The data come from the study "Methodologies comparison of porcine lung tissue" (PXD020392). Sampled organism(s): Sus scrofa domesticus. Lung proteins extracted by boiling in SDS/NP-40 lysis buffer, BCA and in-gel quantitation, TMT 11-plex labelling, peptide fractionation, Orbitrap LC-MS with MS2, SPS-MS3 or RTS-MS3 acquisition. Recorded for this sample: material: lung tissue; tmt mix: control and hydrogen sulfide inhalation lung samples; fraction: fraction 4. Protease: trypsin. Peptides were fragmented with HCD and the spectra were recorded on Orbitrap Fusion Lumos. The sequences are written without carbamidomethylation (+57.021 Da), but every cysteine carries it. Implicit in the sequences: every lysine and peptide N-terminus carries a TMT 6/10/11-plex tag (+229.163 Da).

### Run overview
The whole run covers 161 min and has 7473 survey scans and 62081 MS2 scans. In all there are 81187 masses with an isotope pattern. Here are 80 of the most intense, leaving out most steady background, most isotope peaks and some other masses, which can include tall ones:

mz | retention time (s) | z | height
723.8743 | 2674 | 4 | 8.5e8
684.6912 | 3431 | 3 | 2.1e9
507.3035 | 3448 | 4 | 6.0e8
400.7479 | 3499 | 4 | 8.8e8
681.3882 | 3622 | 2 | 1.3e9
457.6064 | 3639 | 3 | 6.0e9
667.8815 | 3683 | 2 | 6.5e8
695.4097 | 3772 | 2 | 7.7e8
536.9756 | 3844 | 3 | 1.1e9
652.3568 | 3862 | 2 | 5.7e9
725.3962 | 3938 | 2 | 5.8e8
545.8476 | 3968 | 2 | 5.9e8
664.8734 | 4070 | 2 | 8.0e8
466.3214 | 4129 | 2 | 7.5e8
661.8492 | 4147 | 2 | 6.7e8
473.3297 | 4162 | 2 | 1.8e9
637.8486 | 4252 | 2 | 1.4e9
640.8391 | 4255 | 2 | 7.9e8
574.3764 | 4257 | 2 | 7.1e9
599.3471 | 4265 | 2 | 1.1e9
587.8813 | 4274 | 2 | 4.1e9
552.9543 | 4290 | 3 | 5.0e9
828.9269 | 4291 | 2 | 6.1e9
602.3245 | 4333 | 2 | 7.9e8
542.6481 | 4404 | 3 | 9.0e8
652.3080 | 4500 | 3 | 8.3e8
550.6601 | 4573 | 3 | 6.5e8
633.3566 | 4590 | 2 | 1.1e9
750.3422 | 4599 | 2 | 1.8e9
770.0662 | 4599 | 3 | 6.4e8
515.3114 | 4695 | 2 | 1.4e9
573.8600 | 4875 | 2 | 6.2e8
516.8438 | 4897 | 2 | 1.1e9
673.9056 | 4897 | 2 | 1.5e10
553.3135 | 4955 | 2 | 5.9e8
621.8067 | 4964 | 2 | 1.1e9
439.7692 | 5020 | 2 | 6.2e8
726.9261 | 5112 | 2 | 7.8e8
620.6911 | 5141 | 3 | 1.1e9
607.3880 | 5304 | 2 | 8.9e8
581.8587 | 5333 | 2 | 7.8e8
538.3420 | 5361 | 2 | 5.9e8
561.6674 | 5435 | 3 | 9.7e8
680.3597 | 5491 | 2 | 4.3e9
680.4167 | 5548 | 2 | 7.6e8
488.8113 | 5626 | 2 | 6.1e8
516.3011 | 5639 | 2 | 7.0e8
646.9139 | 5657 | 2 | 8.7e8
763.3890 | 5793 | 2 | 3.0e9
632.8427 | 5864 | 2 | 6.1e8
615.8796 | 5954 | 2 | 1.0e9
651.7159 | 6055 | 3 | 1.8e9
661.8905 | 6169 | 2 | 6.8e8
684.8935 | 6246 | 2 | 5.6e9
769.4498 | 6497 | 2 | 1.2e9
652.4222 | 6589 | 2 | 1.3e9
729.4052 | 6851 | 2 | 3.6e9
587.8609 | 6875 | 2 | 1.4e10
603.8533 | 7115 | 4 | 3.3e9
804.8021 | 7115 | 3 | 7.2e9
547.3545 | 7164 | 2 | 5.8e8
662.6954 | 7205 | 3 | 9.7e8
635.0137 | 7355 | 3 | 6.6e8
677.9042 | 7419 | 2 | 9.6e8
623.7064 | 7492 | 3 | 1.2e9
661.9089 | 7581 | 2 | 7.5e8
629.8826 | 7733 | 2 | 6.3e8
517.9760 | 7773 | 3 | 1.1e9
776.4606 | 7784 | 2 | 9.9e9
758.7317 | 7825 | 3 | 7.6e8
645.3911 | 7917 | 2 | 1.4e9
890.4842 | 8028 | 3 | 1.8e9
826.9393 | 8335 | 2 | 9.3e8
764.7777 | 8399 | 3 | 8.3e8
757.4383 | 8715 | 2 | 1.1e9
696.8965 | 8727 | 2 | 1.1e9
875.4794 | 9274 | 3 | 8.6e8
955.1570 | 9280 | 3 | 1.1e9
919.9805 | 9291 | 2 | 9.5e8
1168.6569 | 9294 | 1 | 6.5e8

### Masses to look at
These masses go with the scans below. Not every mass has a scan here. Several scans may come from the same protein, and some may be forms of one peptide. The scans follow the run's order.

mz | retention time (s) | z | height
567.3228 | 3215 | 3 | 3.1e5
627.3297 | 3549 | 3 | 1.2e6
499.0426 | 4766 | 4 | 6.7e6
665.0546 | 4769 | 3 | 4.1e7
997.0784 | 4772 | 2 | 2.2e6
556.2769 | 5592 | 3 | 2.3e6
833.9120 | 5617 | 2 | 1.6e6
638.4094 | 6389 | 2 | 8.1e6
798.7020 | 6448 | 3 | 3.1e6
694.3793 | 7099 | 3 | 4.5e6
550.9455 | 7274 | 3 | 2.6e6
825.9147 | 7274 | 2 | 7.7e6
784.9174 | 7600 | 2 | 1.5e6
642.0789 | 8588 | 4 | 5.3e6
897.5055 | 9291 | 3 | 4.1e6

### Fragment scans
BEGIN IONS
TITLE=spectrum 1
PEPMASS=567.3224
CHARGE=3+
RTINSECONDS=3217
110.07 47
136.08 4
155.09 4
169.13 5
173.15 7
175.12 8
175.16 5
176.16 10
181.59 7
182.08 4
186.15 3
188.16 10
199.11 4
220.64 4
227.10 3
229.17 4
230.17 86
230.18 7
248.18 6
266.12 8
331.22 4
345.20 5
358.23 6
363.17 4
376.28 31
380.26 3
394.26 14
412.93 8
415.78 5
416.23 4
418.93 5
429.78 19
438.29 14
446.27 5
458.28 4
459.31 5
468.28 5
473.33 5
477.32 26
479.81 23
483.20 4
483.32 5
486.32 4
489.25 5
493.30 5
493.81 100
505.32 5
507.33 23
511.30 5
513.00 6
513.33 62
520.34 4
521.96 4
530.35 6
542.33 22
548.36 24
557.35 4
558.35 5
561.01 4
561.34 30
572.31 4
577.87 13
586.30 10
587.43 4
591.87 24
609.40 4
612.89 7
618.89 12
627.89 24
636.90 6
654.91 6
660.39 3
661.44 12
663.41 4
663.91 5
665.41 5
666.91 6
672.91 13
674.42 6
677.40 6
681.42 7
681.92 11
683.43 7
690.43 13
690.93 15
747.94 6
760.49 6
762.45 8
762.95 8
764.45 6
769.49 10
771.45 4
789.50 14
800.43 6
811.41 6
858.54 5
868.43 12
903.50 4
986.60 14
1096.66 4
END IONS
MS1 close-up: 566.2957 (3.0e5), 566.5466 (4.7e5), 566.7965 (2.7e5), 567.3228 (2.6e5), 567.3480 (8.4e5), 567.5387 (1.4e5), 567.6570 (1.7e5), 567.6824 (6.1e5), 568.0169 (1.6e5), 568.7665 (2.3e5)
Assignments:
182.08 → y1 +Y
587.43 → b1 +K
394.26 → b3++ +AE
858.54 → b4 +A
429.78 → b4++
986.60 → b5 +Q
493.81 → b5++
542.33 → b6++ +P
591.87 → b7++ +V
660.39 → b8++ +H
363.17 → y3-H2O
769.49 → b3-H2O
110.07 → immonium H
136.08 → immonium Y
230.17 → whole tag
Sequence: KAEAQPVHQAY (99%)
From: Zinc finger protein 148 (ZNF148, A0A0B8RZY1)

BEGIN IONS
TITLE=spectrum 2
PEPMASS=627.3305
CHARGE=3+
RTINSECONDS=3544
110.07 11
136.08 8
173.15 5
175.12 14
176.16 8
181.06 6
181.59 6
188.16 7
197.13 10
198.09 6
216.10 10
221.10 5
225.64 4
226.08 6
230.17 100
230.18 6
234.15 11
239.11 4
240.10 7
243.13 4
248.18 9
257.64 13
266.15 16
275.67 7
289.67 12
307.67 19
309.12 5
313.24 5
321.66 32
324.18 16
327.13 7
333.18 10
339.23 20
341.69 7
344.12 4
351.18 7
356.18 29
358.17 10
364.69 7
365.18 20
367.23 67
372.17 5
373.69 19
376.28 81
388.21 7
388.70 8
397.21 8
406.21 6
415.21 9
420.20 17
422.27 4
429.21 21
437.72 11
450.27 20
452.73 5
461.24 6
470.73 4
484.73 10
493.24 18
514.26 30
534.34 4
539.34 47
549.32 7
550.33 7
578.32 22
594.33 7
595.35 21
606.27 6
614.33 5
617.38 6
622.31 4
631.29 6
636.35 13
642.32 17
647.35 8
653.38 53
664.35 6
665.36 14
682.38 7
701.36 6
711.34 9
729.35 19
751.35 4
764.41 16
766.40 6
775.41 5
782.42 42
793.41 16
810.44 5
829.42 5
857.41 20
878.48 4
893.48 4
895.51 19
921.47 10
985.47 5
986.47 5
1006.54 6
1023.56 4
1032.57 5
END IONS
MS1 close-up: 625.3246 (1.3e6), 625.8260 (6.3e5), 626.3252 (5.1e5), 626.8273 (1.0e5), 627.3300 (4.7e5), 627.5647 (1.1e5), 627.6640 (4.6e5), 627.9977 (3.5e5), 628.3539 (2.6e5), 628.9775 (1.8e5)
Assignments:
376.28 → y1 +K
539.34 → y2 +Y
653.38 → y3 +N
782.42 → y4 +E
895.51 → y5 +L
1023.56 → y6 +Q
367.23 → b1 +H
514.26 → b2 +M(+15.99)
257.64 → b2++
642.32 → b3 +Q
321.66 → b3++
729.35 → b4 +S
365.18 → b4++
857.41 → b5 +Q
429.21 → b5++
985.47 → b6 +Q
493.24 → b6++
636.35 → y3-NH3
764.41 → y4-H2O
878.48 → y5-NH3
1006.54 → y6-NH3
450.27 → b2-CH4SO
578.32 → b3-CH4SO
665.36 → b4-CH4SO
711.34 → b4-H2O
356.18 → b4-H2O++
793.41 → b5-CH4SO
420.20 → b5-H2O++
921.47 → b6-CH4SO
484.73 → b6-NH3++
339.23 → a1
614.33 → a3
701.36 → a4
829.42 → a5
198.09 → int(QS-H2O)
216.10 → int(QS)
243.13 → int(LE)
110.07 → immonium H
136.08 → immonium Y
230.17 → whole tag
986.47 → b6 iso1
Sequence: HM(+15.99)QSQQLENYK (99%)
From: Dystrobrevin binding protein 1 (A0A8D0Y6M5)

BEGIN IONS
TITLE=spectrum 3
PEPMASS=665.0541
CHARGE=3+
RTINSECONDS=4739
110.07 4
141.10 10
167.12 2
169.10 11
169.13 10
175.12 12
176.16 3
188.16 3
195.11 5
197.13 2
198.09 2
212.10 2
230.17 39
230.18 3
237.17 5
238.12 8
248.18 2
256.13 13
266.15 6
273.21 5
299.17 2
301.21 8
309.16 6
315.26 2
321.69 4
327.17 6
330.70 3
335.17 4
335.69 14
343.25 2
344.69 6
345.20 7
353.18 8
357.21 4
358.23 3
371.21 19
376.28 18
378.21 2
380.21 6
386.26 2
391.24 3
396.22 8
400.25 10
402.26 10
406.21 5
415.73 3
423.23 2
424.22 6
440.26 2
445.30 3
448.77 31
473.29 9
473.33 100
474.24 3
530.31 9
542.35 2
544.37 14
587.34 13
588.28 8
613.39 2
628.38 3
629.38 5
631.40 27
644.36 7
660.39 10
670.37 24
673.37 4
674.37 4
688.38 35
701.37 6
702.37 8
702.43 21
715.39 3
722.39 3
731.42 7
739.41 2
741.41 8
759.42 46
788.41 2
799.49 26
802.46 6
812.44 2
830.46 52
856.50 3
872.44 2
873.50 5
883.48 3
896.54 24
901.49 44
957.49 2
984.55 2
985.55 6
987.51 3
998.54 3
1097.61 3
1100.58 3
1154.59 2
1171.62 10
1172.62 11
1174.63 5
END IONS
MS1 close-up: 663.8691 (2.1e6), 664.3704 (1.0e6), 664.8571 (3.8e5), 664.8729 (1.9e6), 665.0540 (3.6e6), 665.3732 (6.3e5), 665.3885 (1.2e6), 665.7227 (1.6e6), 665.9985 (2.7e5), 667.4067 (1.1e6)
Assignments:
376.28 → y1 +K
473.33 → y2 +P
237.17 → y2++
544.37 → y3 +A
631.40 → y4 +S
702.43 → y5 +A
799.49 → y6 +P
400.25 → y6++
896.54 → y7 +P
448.77 → y7++
301.21 → b1 +A
402.26 → b2 +T
473.29 → b3 +A
530.31 → b4 +G
587.34 → b5 +G
688.38 → b6 +T
759.42 → b7 +A
830.46 → b8 +A
901.49 → b9 +A
998.54 → b10 +P
1097.61 → b11 +V
613.39 → y4-H2O
391.24 → y6-H2O++
440.26 → y7-NH3++
670.37 → b6-H2O
741.41 → b7-H2O
812.44 → b8-H2O
883.48 → b9-H2O
273.21 → a1
445.30 → a3
660.39 → a6
731.42 → a7
802.46 → a8
873.50 → a9
141.10 → int(AP-CO)
167.12 → int(PP-CO)
169.10 → int(AP)
169.13 → int(PV-CO)
195.11 → int(PP)
197.13 → int(PV)
238.12 → int(PAS-H2O)
256.13 → int(PAS)
266.15 → int(PPA)
327.17 → int(PASA)
353.18 → int(PPAS)
424.22 → int(PPASA)
230.17 → whole tag
Sequence: ATAGGTAAAPVPPASAPK (99%)
From: Large ribosomal subunit protein eL29 (RPL29, Q95281)

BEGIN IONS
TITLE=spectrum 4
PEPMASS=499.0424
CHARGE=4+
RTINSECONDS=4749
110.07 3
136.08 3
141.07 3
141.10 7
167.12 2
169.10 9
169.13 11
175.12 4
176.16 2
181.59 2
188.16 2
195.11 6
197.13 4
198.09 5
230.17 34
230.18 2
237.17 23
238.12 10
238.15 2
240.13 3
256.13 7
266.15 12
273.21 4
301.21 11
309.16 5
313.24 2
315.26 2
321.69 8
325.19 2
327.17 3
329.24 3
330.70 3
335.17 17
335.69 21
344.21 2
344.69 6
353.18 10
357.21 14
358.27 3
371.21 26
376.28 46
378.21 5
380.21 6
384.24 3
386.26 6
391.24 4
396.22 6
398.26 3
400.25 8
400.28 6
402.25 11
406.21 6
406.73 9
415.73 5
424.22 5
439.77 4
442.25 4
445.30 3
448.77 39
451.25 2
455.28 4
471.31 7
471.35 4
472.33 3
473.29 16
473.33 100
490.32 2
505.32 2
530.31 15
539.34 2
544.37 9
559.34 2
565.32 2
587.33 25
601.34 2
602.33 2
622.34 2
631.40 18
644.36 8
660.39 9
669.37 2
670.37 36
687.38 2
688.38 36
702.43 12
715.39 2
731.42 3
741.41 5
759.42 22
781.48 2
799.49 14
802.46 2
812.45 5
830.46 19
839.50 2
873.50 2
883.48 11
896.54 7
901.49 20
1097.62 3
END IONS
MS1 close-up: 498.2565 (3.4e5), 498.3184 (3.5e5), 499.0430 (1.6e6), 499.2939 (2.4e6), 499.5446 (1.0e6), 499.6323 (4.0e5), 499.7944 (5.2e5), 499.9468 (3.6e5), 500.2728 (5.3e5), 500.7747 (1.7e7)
The same neutral mass as scan 3, at another charge and at about the same time. The peaks in common include that scan's y2++, y3, y4, y5, y6, y6++, y7 and y7++.
Assignments:
376.28 → y1 +K
473.33 → y2 +P
237.17 → y2++
544.37 → y3 +A
631.40 → y4 +S
702.43 → y5 +A
799.49 → y6 +P
400.25 → y6++
896.54 → y7 +P
448.77 → y7++
301.21 → b1 +A
402.25 → b2 +T
473.29 → b3 +A
530.31 → b4 +G
587.33 → b5 +G
688.38 → b6 +T
759.42 → b7 +A
830.46 → b8 +A
901.49 → b9 +A
1097.62 → b11 +PV
358.27 → y1-H2O
781.48 → y6-H2O
391.24 → y6-H2O++
439.77 → y7-H2O++
384.24 → b2-H2O
455.28 → b3-H2O
670.37 → b6-H2O
741.41 → b7-H2O
812.45 → b8-H2O
883.48 → b9-H2O
273.21 → a1
445.30 → a3
559.34 → a5
660.39 → a6
731.42 → a7
802.46 → a8
873.50 → a9
141.10 → int(AP-CO)
167.12 → int(PP-CO)
169.10 → int(AP)
169.13 → int(PV-CO)
195.11 → int(PP)
197.13 → int(PV)
238.12 → int(PAS-H2O)
240.13 → int(AAP)
256.13 → int(PAS)
266.15 → int(PPA)
327.17 → int(PASA)
353.18 → int(PPAS)
424.22 → int(PPASA)
230.17 → whole tag
Sequence: ATAGGTAAAPVPPASAPK (99%)
From: Large ribosomal subunit protein eL29 (RPL29, Q95281)

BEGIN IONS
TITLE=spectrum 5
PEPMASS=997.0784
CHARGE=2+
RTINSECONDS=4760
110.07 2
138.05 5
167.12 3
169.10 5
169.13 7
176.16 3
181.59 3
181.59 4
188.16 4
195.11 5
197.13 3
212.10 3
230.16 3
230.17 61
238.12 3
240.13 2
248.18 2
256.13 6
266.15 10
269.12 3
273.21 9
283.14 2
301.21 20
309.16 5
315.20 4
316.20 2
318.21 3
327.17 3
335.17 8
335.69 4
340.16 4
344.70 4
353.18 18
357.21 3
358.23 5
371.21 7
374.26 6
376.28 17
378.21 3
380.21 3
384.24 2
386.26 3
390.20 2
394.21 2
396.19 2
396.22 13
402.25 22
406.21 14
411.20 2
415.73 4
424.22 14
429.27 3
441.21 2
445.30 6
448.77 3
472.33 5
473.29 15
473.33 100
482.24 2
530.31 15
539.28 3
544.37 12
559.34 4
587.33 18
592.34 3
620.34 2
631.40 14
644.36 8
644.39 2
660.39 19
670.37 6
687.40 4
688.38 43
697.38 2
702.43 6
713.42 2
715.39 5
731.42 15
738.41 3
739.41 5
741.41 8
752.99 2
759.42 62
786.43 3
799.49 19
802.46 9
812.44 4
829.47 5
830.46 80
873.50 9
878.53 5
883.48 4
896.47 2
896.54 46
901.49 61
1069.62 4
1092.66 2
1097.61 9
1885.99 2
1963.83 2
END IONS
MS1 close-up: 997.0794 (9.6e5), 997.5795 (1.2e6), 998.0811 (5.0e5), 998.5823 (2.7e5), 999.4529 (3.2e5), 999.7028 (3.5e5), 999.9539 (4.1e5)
Same neutral mass as scan 4, in a different charge state and at about the same time. Recurring here: scan 4's b11, y1, y2, y3, y4, y5, y6 and y7.
Assignments:
376.28 → y1 +K
473.33 → y2 +P
544.37 → y3 +A
631.40 → y4 +S
702.43 → y5 +A
799.49 → y6 +P
896.54 → y7 +P
1092.66 → y9 +PV
301.21 → b1 +A
402.25 → b2 +T
473.29 → b3 +A
530.31 → b4 +G
587.33 → b5 +G
688.38 → b6 +T
759.42 → b7 +A
830.46 → b8 +A
901.49 → b9 +A
1097.61 → b11 +PV
878.53 → y7-H2O
384.24 → b2-H2O
670.37 → b6-H2O
741.41 → b7-H2O
812.44 → b8-H2O
883.48 → b9-H2O
273.21 → a1
374.26 → a2
445.30 → a3
559.34 → a5
660.39 → a6
731.42 → a7
802.46 → a8
873.50 → a9
1069.62 → a11
167.12 → int(PP-CO)
169.10 → int(AP)
169.13 → int(PV-CO)
195.11 → int(PP)
197.13 → int(PV)
238.12 → int(PAS-H2O)
240.13 → int(AAP)
256.13 → int(PAS)
266.15 → int(PPA)
327.17 → int(PASA)
353.18 → int(PPAS)
424.22 → int(PPASA)
230.17 → whole tag
Sequence: ATAGGTAAAPVPPASAPK (99%)
From: Large ribosomal subunit protein eL29 (RPL29, Q95281)

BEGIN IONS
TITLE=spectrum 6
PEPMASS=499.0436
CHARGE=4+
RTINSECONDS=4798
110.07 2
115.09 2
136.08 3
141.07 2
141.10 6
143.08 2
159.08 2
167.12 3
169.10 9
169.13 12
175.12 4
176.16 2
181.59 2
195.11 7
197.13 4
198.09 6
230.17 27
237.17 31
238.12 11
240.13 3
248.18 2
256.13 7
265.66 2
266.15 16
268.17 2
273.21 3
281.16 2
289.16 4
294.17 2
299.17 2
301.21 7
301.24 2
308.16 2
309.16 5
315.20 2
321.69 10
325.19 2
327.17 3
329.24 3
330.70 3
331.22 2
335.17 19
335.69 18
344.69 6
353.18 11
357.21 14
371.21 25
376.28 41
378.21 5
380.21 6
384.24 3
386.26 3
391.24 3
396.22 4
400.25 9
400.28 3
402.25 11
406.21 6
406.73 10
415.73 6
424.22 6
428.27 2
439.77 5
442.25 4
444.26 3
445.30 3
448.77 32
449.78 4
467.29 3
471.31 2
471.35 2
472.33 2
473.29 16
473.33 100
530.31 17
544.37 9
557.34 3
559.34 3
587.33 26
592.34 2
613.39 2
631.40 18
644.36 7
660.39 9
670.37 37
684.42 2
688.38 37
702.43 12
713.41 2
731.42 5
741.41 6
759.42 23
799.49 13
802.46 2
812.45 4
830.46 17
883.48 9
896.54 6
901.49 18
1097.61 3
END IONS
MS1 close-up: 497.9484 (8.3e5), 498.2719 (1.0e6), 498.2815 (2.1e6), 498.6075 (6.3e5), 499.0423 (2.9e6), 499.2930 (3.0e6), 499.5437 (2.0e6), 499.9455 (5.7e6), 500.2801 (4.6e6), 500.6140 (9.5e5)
The same neutral mass as scan 5, in a different charge state. Recurring here: scan 5's b11, y1, y2, y3, y4, y5, y6 and y7.
Assignments:
376.28 → y1 +K
473.33 → y2 +P
237.17 → y2++
544.37 → y3 +A
631.40 → y4 +S
702.43 → y5 +A
799.49 → y6 +P
400.25 → y6++
896.54 → y7 +P
448.77 → y7++
301.21 → b1 +A
402.25 → b2 +T
473.29 → b3 +A
530.31 → b4 +G
587.33 → b5 +G
688.38 → b6 +T
759.42 → b7 +A
830.46 → b8 +A
901.49 → b9 +A
1097.61 → b11 +PV
613.39 → y4-H2O
684.42 → y5-H2O
391.24 → y6-H2O++
439.77 → y7-H2O++
384.24 → b2-H2O
670.37 → b6-H2O
741.41 → b7-H2O
812.45 → b8-H2O
883.48 → b9-H2O
273.21 → a1
445.30 → a3
559.34 → a5
660.39 → a6
731.42 → a7
802.46 → a8
115.09 → int(AA-CO)
141.07 → int(GT-H2O)
141.10 → int(AP-CO)
143.08 → int(AA)
159.08 → int(GT)
167.12 → int(PP-CO)
169.10 → int(AP)
169.13 → int(PV-CO)
195.11 → int(PP)
197.13 → int(PV)
238.12 → int(PAS-H2O)
240.13 → int(AAP)
256.13 → int(PAS)
266.15 → int(PPA)
268.17 → int(APV)
327.17 → int(PASA)
353.18 → int(PPAS)
424.22 → int(PPASA)
230.17 → whole tag
Sequence: ATAGGTAAAPVPPASAPK (99%)
From: Large ribosomal subunit protein eL29 (RPL29, Q95281)

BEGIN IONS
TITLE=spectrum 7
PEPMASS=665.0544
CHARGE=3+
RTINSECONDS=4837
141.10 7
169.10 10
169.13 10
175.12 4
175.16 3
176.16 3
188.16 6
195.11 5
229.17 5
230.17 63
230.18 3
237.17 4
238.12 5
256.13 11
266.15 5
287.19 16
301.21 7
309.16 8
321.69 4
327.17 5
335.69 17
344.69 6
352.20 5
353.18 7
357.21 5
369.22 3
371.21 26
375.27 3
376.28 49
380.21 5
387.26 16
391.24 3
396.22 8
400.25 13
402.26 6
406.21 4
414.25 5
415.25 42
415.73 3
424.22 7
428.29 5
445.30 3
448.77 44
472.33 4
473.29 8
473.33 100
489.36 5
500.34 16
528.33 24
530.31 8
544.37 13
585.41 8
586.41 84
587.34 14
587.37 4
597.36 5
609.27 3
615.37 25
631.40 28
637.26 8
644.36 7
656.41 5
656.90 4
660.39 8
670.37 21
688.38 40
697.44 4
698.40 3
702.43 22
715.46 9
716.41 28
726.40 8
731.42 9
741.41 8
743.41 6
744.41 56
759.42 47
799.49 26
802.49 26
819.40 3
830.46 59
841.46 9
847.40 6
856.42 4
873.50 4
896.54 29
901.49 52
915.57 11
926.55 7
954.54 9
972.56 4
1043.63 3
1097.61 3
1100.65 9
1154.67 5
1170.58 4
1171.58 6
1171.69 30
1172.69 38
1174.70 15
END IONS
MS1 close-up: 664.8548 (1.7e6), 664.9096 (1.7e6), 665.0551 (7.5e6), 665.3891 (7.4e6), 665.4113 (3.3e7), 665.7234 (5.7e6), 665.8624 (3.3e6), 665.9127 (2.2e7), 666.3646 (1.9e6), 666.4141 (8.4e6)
The same neutral mass as scan 4, at another charge. Recurring here: that scan's y2++, y3, y4, y5, y6, y6++, y7 and y7++.
Assignments:
376.28 → y1 +K
473.33 → y2 +P
237.17 → y2++
544.37 → y3 +A
631.40 → y4 +S
702.43 → y5 +A
799.49 → y6 +P
400.25 → y6++
896.54 → y7 +P
448.77 → y7++
301.21 → b1 +A
402.26 → b2 +T
473.29 → b3 +A
530.31 → b4 +G
587.34 → b5 +G
688.38 → b6 +T
759.42 → b7 +A
830.46 → b8 +A
901.49 → b9 +A
1097.61 → b11 +PV
391.24 → y6-H2O++
670.37 → b6-H2O
741.41 → b7-H2O
445.30 → a3
660.39 → a6
731.42 → a7
873.50 → a9
141.10 → int(AP-CO)
169.10 → int(AP)
195.11 → int(PP)
238.12 → int(PAS-H2O)
256.13 → int(PAS)
266.15 → int(PPA)
327.17 → int(PASA)
353.18 → int(PPAS)
424.22 → int(PPASA)
230.17 → whole tag
Sequence: ATAGGTAAAPVPPASAPK (99%)
From: Large ribosomal subunit protein eL29 (RPL29, Q95281)
Apparently also in the isolation window: GQISEPLK, 2+, precursor 665.41. Ions: b2 415.25, y2 489.36, b3 528.33, y3 586.41, b4 615.37, y4 715.46, b5 744.41, y5 802.49, b6 841.46, y6 915.57, b7 954.54, y7 1043.63

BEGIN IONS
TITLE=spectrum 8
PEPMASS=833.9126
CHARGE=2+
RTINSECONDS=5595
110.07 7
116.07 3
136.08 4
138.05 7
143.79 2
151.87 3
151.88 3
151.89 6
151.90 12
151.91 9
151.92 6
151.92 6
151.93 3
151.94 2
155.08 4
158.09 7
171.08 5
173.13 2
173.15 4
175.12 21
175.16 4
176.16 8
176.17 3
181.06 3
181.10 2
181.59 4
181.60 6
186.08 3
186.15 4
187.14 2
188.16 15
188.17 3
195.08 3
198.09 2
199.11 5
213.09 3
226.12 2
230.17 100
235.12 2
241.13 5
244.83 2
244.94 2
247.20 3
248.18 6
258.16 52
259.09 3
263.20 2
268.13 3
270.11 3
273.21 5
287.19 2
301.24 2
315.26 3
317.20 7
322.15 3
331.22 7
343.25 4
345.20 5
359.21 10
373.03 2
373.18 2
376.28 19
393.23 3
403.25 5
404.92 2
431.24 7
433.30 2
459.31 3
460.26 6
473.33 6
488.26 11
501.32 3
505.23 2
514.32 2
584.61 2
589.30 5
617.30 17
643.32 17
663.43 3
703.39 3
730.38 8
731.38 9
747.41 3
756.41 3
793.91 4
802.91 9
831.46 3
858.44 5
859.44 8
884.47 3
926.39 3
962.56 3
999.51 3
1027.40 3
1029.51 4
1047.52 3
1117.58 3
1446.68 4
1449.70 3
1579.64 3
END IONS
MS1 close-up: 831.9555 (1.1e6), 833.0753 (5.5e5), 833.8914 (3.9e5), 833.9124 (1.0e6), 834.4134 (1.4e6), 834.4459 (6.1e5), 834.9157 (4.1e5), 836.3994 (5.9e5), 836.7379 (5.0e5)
Assignments:
175.12 → y1 +R
322.15 → y2 +M(+15.99)
359.21 → b1 +E
488.26 → b2 +E
617.30 → b3 +E
730.38 → b4 +L
858.44 → b5 +Q
158.09 → y1-NH3
258.16 → y2-CH4SO
373.18 → y3-CH4SO
331.22 → a1
460.26 → a2
589.30 → a3
230.17 → whole tag
Sequence: EEELQSTLADM(+15.99)R (98%)
From: Multimerin-2 (A0A480V7Y8)

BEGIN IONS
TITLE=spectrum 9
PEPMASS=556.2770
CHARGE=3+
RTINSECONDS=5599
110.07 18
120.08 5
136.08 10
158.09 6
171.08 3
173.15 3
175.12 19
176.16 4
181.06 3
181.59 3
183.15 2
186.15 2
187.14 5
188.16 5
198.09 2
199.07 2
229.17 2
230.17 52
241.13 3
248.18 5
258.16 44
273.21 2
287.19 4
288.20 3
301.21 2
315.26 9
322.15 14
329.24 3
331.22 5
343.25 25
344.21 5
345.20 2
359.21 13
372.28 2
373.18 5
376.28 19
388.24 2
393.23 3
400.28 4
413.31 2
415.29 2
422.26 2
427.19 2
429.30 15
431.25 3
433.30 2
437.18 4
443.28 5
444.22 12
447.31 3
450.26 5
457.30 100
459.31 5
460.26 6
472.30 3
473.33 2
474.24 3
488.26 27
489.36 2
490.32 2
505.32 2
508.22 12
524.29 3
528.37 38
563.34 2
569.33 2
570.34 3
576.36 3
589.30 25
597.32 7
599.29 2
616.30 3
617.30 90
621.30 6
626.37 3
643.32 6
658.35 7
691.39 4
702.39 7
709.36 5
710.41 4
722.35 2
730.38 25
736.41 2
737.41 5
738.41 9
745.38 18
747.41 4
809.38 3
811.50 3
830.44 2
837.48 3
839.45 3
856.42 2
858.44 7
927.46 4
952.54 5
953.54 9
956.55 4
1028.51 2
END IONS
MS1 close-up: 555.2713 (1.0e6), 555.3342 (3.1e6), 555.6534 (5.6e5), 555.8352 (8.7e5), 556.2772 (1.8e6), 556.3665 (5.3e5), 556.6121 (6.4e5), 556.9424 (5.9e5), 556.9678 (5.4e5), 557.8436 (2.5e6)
Same neutral mass as scan 8, at another charge and at about the same time. Shared peaks include scan 8's b1, b2, b3, b4, b5, y1 and y2.
Assignments:
175.12 → y1 +R
322.15 → y2 +M(+15.99)
437.18 → y3 +D
508.22 → y4 +A
621.30 → y5 +L
722.35 → y6 +T
809.38 → y7 +S
359.21 → b1 +E
488.26 → b2 +E
617.30 → b3 +E
730.38 → b4 +L
858.44 → b5 +Q
158.09 → y1-NH3
258.16 → y2-CH4SO
373.18 → y3-CH4SO
444.22 → y4-CH4SO
658.35 → y6-CH4SO
745.38 → y7-CH4SO
599.29 → b3-H2O
927.46 → b6-H2O
1028.51 → b7-H2O
331.22 → a1
460.26 → a2
589.30 → a3
702.39 → a4
830.44 → a5
230.17 → whole tag
Sequence: EEELQSTLADM(+15.99)R (99%)
From: Multimerin-2 (A0A480V7Y8)

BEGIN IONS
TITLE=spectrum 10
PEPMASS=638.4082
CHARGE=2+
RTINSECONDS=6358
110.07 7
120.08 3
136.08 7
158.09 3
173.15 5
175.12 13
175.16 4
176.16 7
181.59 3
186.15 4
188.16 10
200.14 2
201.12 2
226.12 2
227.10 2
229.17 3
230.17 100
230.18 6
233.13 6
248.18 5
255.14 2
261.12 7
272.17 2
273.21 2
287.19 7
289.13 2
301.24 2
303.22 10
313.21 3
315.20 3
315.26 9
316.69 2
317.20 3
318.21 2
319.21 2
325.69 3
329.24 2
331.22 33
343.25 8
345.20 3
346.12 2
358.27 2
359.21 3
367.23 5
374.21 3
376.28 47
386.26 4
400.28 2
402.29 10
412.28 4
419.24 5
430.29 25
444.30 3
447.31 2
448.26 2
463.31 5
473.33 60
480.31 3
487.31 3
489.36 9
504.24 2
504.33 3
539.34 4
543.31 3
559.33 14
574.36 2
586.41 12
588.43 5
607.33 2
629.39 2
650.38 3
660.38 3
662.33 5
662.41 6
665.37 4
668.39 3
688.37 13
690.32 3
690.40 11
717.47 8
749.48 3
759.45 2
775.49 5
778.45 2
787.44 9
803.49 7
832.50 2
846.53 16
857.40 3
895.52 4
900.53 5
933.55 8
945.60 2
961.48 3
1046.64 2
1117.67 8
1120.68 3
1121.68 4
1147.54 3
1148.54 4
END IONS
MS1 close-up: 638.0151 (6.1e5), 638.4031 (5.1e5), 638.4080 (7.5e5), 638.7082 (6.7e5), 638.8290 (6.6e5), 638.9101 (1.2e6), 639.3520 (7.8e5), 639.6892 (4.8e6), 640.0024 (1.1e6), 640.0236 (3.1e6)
Assignments:
376.28 → y1 +K
473.33 → y2 +P
586.41 → y3 +L
749.48 → y4 +Y
846.53 → y5 +P
945.60 → y6 +V
331.22 → b1 +T
430.29 → b2 +V
690.40 → b4 +PY
803.49 → b5 +L
358.27 → y1-H2O
412.28 → b2-H2O
303.22 → a1
402.29 → a2
662.41 → a4
775.49 → a5
374.21 → int(PYL)
136.08 → immonium Y
230.17 → whole tag
Sequence: TVPYLPK (99%)
From: Dystrobrevin binding protein 1 (A0A8D0Y6M5)

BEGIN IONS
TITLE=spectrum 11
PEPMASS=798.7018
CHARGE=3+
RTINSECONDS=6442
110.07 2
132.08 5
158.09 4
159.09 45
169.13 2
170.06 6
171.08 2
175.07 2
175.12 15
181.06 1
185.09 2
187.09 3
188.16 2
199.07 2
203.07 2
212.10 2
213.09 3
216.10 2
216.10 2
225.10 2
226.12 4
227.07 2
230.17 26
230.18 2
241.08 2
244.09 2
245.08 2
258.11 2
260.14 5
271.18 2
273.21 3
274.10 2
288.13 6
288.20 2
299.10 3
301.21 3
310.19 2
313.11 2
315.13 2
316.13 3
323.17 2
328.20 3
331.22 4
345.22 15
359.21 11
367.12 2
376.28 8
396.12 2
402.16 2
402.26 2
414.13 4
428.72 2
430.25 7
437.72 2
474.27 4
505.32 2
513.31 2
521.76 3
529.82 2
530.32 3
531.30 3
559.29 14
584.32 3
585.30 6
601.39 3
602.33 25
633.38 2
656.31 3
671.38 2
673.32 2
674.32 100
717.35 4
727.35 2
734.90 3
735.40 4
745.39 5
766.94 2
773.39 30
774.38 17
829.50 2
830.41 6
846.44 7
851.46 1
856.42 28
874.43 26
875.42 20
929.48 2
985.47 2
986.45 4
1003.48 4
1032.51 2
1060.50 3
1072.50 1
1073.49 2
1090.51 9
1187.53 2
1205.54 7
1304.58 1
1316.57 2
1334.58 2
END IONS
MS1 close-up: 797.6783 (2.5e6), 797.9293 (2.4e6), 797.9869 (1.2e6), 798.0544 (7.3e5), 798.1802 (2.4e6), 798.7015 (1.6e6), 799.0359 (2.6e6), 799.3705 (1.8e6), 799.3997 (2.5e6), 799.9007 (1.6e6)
Assignments:
175.12 → y1 +R
288.20 → y2 +L
345.22 → y3 +G
474.27 → y4 +E
602.33 → y5 +Q
717.35 → y6 +D
774.38 → y7 +G
875.42 → y8 +T
1003.48 → y9 +Q
1090.51 → y10 +S
1205.54 → y11 +D
1334.58 → y12 +E
359.21 → b1 +E
430.25 → b2 +A
559.29 → b3 +E
674.32 → b4 +D
773.39 → b5 +V
874.43 → b6 +T
1304.58 → b9 +WED
158.09 → y1-NH3
271.18 → y2-NH3
328.20 → y3-NH3
584.32 → y5-H2O
585.30 → y5-NH3
985.47 → y9-H2O
986.45 → y9-NH3
1072.50 → y10-H2O
1073.49 → y10-NH3
1187.53 → y11-H2O
1316.57 → y12-H2O
656.31 → b4-H2O
856.42 → b6-H2O
331.22 → a1
402.26 → a2
531.30 → a3
745.39 → a5
846.44 → a6
175.07 → int(DS-CO)
203.07 → int(DS)
216.10 → int(SQ)
227.07 → int(ED-H2O)
244.09 → int(DQ)
245.08 → int(ED)
258.11 → int(QE)
260.14 → int(TW-CO)
274.10 → int(TGD)
288.13 → int(TW)
315.13 → int(QEG)
316.13 → int(WE)
402.16 → int(QTGD)
159.09 → immonium W
230.17 → whole tag
Sequence: EAEDVTWEDSQTGDQEGLR (99%)
From: Ribonuclease (A0A8D1BY59)

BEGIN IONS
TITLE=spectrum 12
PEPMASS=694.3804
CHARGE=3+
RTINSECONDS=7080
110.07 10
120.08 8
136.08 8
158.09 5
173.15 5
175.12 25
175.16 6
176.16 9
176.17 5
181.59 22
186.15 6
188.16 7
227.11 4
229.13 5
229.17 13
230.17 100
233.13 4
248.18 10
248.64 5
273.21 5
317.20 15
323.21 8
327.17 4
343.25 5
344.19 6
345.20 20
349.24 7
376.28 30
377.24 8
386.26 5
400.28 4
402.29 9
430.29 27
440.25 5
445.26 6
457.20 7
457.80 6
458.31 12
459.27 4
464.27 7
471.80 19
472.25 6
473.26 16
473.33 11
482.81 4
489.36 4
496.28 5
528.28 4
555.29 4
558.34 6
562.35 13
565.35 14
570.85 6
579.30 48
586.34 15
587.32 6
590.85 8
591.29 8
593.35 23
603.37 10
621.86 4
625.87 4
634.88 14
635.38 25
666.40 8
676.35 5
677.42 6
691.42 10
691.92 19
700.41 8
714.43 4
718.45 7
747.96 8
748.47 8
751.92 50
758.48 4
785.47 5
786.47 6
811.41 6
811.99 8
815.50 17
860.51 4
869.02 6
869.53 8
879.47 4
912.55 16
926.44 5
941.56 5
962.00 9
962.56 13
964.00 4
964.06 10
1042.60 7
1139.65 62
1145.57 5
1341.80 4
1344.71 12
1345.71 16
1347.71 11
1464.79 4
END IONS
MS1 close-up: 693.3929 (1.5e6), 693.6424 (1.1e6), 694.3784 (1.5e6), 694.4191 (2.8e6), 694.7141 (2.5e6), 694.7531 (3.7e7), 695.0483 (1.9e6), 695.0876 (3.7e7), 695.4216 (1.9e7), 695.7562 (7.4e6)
Assignments:
376.28 → y1 +K
562.35 → y2 +W
718.45 → y4 +GV
815.50 → y5 +P
912.55 → y6 +P
621.86 → y9++ +SSR
751.92 → y11++ +PY
377.24 → b1 +F
464.27 → b2 +S
579.30 → b3 +D
676.35 → b4 +P
926.44 → b6 +YS
349.24 → a1
591.29 → int(PYSSR)
120.08 → immonium F
136.08 → immonium Y
230.17 → whole tag
Sequence: FSDPYSSRPPGVWK (99%)
From: Multimerin-2 (A0A480V7Y8)
Apparently also in the isolation window: DQLKPTQLLQNVAR, 3+, precursor 694.75. Ions: y1 175.12, y4 459.27, b2 473.26, b3 586.34, y5 587.32, y6 700.41, y8 941.56, y9 1042.60, y10 1139.65

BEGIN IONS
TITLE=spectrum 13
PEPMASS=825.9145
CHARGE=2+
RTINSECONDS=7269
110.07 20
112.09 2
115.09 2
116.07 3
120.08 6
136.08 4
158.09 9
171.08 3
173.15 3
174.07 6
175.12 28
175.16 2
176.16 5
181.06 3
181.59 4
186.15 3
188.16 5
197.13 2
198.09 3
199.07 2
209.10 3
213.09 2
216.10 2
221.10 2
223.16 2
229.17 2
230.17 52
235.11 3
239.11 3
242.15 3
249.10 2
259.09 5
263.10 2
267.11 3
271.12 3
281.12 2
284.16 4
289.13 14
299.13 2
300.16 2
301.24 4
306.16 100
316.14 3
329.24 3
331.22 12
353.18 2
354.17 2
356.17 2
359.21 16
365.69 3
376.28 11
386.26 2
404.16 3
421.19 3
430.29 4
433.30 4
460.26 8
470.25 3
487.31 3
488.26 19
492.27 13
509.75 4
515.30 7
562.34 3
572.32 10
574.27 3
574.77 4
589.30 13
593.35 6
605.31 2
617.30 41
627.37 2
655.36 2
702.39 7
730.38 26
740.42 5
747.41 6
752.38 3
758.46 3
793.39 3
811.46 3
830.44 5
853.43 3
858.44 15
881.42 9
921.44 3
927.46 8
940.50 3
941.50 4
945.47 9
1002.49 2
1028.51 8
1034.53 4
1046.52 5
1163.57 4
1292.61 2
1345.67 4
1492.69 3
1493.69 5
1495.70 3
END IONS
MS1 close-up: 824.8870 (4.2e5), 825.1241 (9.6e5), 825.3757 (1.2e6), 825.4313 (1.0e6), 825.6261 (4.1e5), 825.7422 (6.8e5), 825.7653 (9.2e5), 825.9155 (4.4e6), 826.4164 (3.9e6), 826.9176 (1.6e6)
Compared with scan 9, this peptide measures about 15.99 Da lighter. The peaks in common include that scan's b1, b2, b3, b4, b5 and y1. Moved by the same mass: that scan's y2 to 306.16, y3 to 421.19, y5 to 605.31, y7 to 793.39.
Assignments:
175.12 → y1 +R
306.16 → y2 +M
421.19 → y3 +D
605.31 → y5 +LA
793.39 → y7 +ST
921.44 → y8 +Q
1034.53 → y9 +L
1163.57 → y10 +E
1292.61 → y11 +E
359.21 → b1 +E
488.26 → b2 +E
617.30 → b3 +E
730.38 → b4 +L
858.44 → b5 +Q
945.47 → b6 +S
1046.52 → b7 +T
1345.67 → b10 +LAD
158.09 → y1-NH3
289.13 → y2-NH3
404.16 → y3-NH3
470.25 → b2-H2O
927.46 → b6-H2O
1028.51 → b7-H2O
331.22 → a1
460.26 → a2
589.30 → a3
702.39 → a4
830.44 → a5
198.09 → int(QS-H2O)
216.10 → int(QS)
242.15 → int(LQ)
259.09 → int(EE)
300.16 → int(LAD)
112.09 → immonium R-NH3
230.17 → whole tag
Sequence: EEELQSTLADMR (99%)
From: Multimerin-2 (A0A480V7Y8)

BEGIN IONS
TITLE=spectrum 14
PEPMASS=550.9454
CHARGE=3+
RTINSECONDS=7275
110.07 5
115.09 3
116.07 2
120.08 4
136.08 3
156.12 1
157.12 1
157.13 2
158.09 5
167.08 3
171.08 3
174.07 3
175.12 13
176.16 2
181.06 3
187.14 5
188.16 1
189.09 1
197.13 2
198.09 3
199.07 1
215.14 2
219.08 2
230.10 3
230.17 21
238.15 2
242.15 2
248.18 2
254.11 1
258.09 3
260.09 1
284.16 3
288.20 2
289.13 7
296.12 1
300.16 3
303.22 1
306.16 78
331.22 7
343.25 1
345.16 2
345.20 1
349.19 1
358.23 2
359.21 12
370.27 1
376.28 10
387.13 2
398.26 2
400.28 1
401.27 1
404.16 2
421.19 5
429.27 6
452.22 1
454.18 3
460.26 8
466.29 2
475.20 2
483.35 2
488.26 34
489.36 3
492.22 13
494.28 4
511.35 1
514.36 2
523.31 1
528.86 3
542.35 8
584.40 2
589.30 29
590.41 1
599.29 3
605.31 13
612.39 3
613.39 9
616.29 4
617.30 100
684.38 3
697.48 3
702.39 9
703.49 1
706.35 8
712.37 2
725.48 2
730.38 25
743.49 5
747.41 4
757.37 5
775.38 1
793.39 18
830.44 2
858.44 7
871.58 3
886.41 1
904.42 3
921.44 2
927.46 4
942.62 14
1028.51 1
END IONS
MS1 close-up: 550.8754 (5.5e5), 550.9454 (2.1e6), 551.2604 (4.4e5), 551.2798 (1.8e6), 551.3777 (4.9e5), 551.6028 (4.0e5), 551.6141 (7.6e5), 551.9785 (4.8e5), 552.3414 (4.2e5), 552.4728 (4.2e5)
The same neutral mass as scan 13, in a different charge state and at about the same time. Shared peaks include scan 13's b4, b5, y1, y2, y3, y5, y7 and y8.
Assignments:
175.12 → y1 +R
306.16 → y2 +M
421.19 → y3 +D
492.22 → y4 +A
605.31 → y5 +L
706.35 → y6 +T
793.39 → y7 +S
921.44 → y8 +Q
359.21 → b1 +E
488.26 → b2 +E
617.30 → b3 +E
730.38 → b4 +L
858.44 → b5 +Q
158.09 → y1-NH3
289.13 → y2-NH3
404.16 → y3-NH3
475.20 → y4-NH3
775.38 → y7-H2O
904.42 → y8-NH3
452.22 → y8-H2O++
599.29 → b3-H2O
712.37 → b4-H2O
927.46 → b6-H2O
1028.51 → b7-H2O
331.22 → a1
460.26 → a2
589.30 → a3
702.39 → a4
830.44 → a5
171.08 → int(ST-H2O)
187.14 → int(TL-CO)
189.09 → int(ST)
197.13 → int(TL-H2O)
215.14 → int(TL)
242.15 → int(LQ)
300.16 → int(LAD)
230.17 → whole tag
Sequence: EEELQSTLADMR (99%)
From: Multimerin-2 (A0A480V7Y8)

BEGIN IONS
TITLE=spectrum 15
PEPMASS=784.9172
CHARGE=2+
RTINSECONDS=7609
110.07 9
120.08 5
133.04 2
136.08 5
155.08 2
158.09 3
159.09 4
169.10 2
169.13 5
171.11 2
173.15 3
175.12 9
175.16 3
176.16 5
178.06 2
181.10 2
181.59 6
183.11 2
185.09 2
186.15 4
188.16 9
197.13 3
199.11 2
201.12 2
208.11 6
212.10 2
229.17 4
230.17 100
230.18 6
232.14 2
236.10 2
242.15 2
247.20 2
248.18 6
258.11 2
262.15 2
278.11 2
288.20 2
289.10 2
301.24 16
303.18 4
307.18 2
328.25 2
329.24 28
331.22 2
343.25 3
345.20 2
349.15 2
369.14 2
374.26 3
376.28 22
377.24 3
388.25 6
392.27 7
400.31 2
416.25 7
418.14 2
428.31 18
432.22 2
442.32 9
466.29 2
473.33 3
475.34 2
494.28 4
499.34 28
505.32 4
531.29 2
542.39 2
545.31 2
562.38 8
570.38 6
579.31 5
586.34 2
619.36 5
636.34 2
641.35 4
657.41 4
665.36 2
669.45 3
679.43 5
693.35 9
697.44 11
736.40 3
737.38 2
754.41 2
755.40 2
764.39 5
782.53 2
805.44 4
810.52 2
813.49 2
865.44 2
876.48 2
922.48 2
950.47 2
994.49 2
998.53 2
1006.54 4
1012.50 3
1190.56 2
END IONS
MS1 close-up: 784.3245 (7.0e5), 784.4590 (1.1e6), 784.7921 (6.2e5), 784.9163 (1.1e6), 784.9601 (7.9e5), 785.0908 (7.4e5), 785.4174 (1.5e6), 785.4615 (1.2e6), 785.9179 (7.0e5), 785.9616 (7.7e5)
Assignments:
376.28 → y1 +K
505.32 → y2 +E
619.36 → y3 +N
805.44 → y4 +W
876.48 → y5 +A
416.25 → b1 +W
579.31 → b2 +Y
693.35 → b3 +N
764.39 → b4 +A
950.47 → b5 +W
388.25 → a1
665.36 → a3
736.40 → a4
922.48 → a5
136.08 → immonium Y
159.09 → immonium W
230.17 → whole tag
Sequence: WYNAWNEK (99%)
From: Chemokine interleukin-8-like domain-containing protein (A0A8D0X0C7)

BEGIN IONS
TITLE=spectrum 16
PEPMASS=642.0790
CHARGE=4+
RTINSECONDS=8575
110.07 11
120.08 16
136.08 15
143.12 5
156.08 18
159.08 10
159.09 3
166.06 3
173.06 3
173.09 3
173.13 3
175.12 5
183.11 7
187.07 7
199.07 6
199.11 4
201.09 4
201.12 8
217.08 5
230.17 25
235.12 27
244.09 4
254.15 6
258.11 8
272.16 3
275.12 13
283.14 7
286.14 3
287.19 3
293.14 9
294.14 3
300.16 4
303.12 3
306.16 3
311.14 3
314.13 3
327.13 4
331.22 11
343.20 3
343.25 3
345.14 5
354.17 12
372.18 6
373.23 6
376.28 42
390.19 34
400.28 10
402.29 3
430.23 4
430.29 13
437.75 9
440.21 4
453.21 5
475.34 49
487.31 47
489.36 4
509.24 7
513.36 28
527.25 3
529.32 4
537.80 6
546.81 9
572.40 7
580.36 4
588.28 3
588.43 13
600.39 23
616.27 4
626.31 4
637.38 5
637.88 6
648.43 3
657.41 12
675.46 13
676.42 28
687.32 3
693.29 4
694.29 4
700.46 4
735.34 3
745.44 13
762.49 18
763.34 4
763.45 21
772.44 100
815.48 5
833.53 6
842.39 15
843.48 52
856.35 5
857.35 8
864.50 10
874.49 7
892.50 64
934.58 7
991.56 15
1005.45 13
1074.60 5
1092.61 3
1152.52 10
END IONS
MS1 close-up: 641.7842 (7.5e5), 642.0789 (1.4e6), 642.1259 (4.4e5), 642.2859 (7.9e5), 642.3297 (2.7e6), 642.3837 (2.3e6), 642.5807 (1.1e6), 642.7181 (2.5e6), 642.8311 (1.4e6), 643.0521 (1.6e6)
Assignments:
156.08 → y1 +H
293.14 → y2 +H
390.19 → y3 +P
527.25 → y4 +H
626.31 → y5 +V
842.39 → y7 +SE
1005.45 → y8 +Y
1152.52 → y9 +F
331.22 → b1 +T
430.29 → b2 +V
487.31 → b3 +G
600.39 → b4 +L
657.41 → b5 +G
772.44 → b6 +D
843.48 → b7 +A
275.12 → y2-H2O
372.18 → y3-H2O
509.24 → y4-H2O
402.29 → a2
572.40 → a4
815.48 → a7
244.09 → int(GDA)
254.15 → int(AIS-H2O)
258.11 → int(AEG)
272.16 → int(AIS)
286.14 → int(LGD)
300.16 → int(DAI)
343.20 → int(AISA)
345.14 → int(SAEG)
453.21 → int(SEVH)
110.07 → immonium H
120.08 → immonium F
136.08 → immonium Y
230.17 → whole tag
Sequence: TVGLGDAISAEGLFYSEVHPHH (99%)
From: ADP-dependent glucokinase (ADPGK, A0A0B8RT97)

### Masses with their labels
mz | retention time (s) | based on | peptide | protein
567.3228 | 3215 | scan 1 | KAEAQPVHQAY | ZNF148
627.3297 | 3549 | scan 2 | HM(+15.99)QSQQLENYK | Dystrobrevin binding protein 1 (A0A8D0Y6M5)
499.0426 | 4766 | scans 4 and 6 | ATAGGTAAAPVPPASAPK | RPL29
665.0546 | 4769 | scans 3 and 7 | ATAGGTAAAPVPPASAPK | RPL29
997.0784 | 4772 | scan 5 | ATAGGTAAAPVPPASAPK | RPL29
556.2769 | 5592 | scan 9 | EEELQSTLADM(+15.99)R | Multimerin-2 (A0A480V7Y8)
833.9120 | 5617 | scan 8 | EEELQSTLADM(+15.99)R | Multimerin-2 (A0A480V7Y8)
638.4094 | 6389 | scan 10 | TVPYLPK | Dystrobrevin binding protein 1 (A0A8D0Y6M5)
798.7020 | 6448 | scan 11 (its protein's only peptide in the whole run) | EAEDVTWEDSQTGDQEGLR | Ribonuclease (A0A8D1BY59) (rests on one peptide)
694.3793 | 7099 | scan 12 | FSDPYSSRPPGVWK | Multimerin-2 (A0A480V7Y8)
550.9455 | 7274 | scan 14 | EEELQSTLADMR | Multimerin-2 (A0A480V7Y8)
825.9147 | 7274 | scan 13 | EEELQSTLADMR | Multimerin-2 (A0A480V7Y8)
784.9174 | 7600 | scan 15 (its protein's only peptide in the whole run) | WYNAWNEK | Chemokine interleukin-8-like domain-containing protein (A0A8D0X0C7) (rests on one peptide)
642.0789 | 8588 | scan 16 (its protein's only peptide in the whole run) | TVGLGDAISAEGLFYSEVHPHH | ADPGK (rests on one peptide)
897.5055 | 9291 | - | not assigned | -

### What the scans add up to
- Scans 2 and 10: 2 peptides of Dystrobrevin binding protein 1 (A0A8D0Y6M5). These scans cover residues 38-44 and 149-159 of its 346 residues.
- Scans 8, 9, 12, 13 and 14: 2 peptides of Multimerin-2 (A0A480V7Y8). These scans cover residues 24-37 and 382-393 of its 931 residues.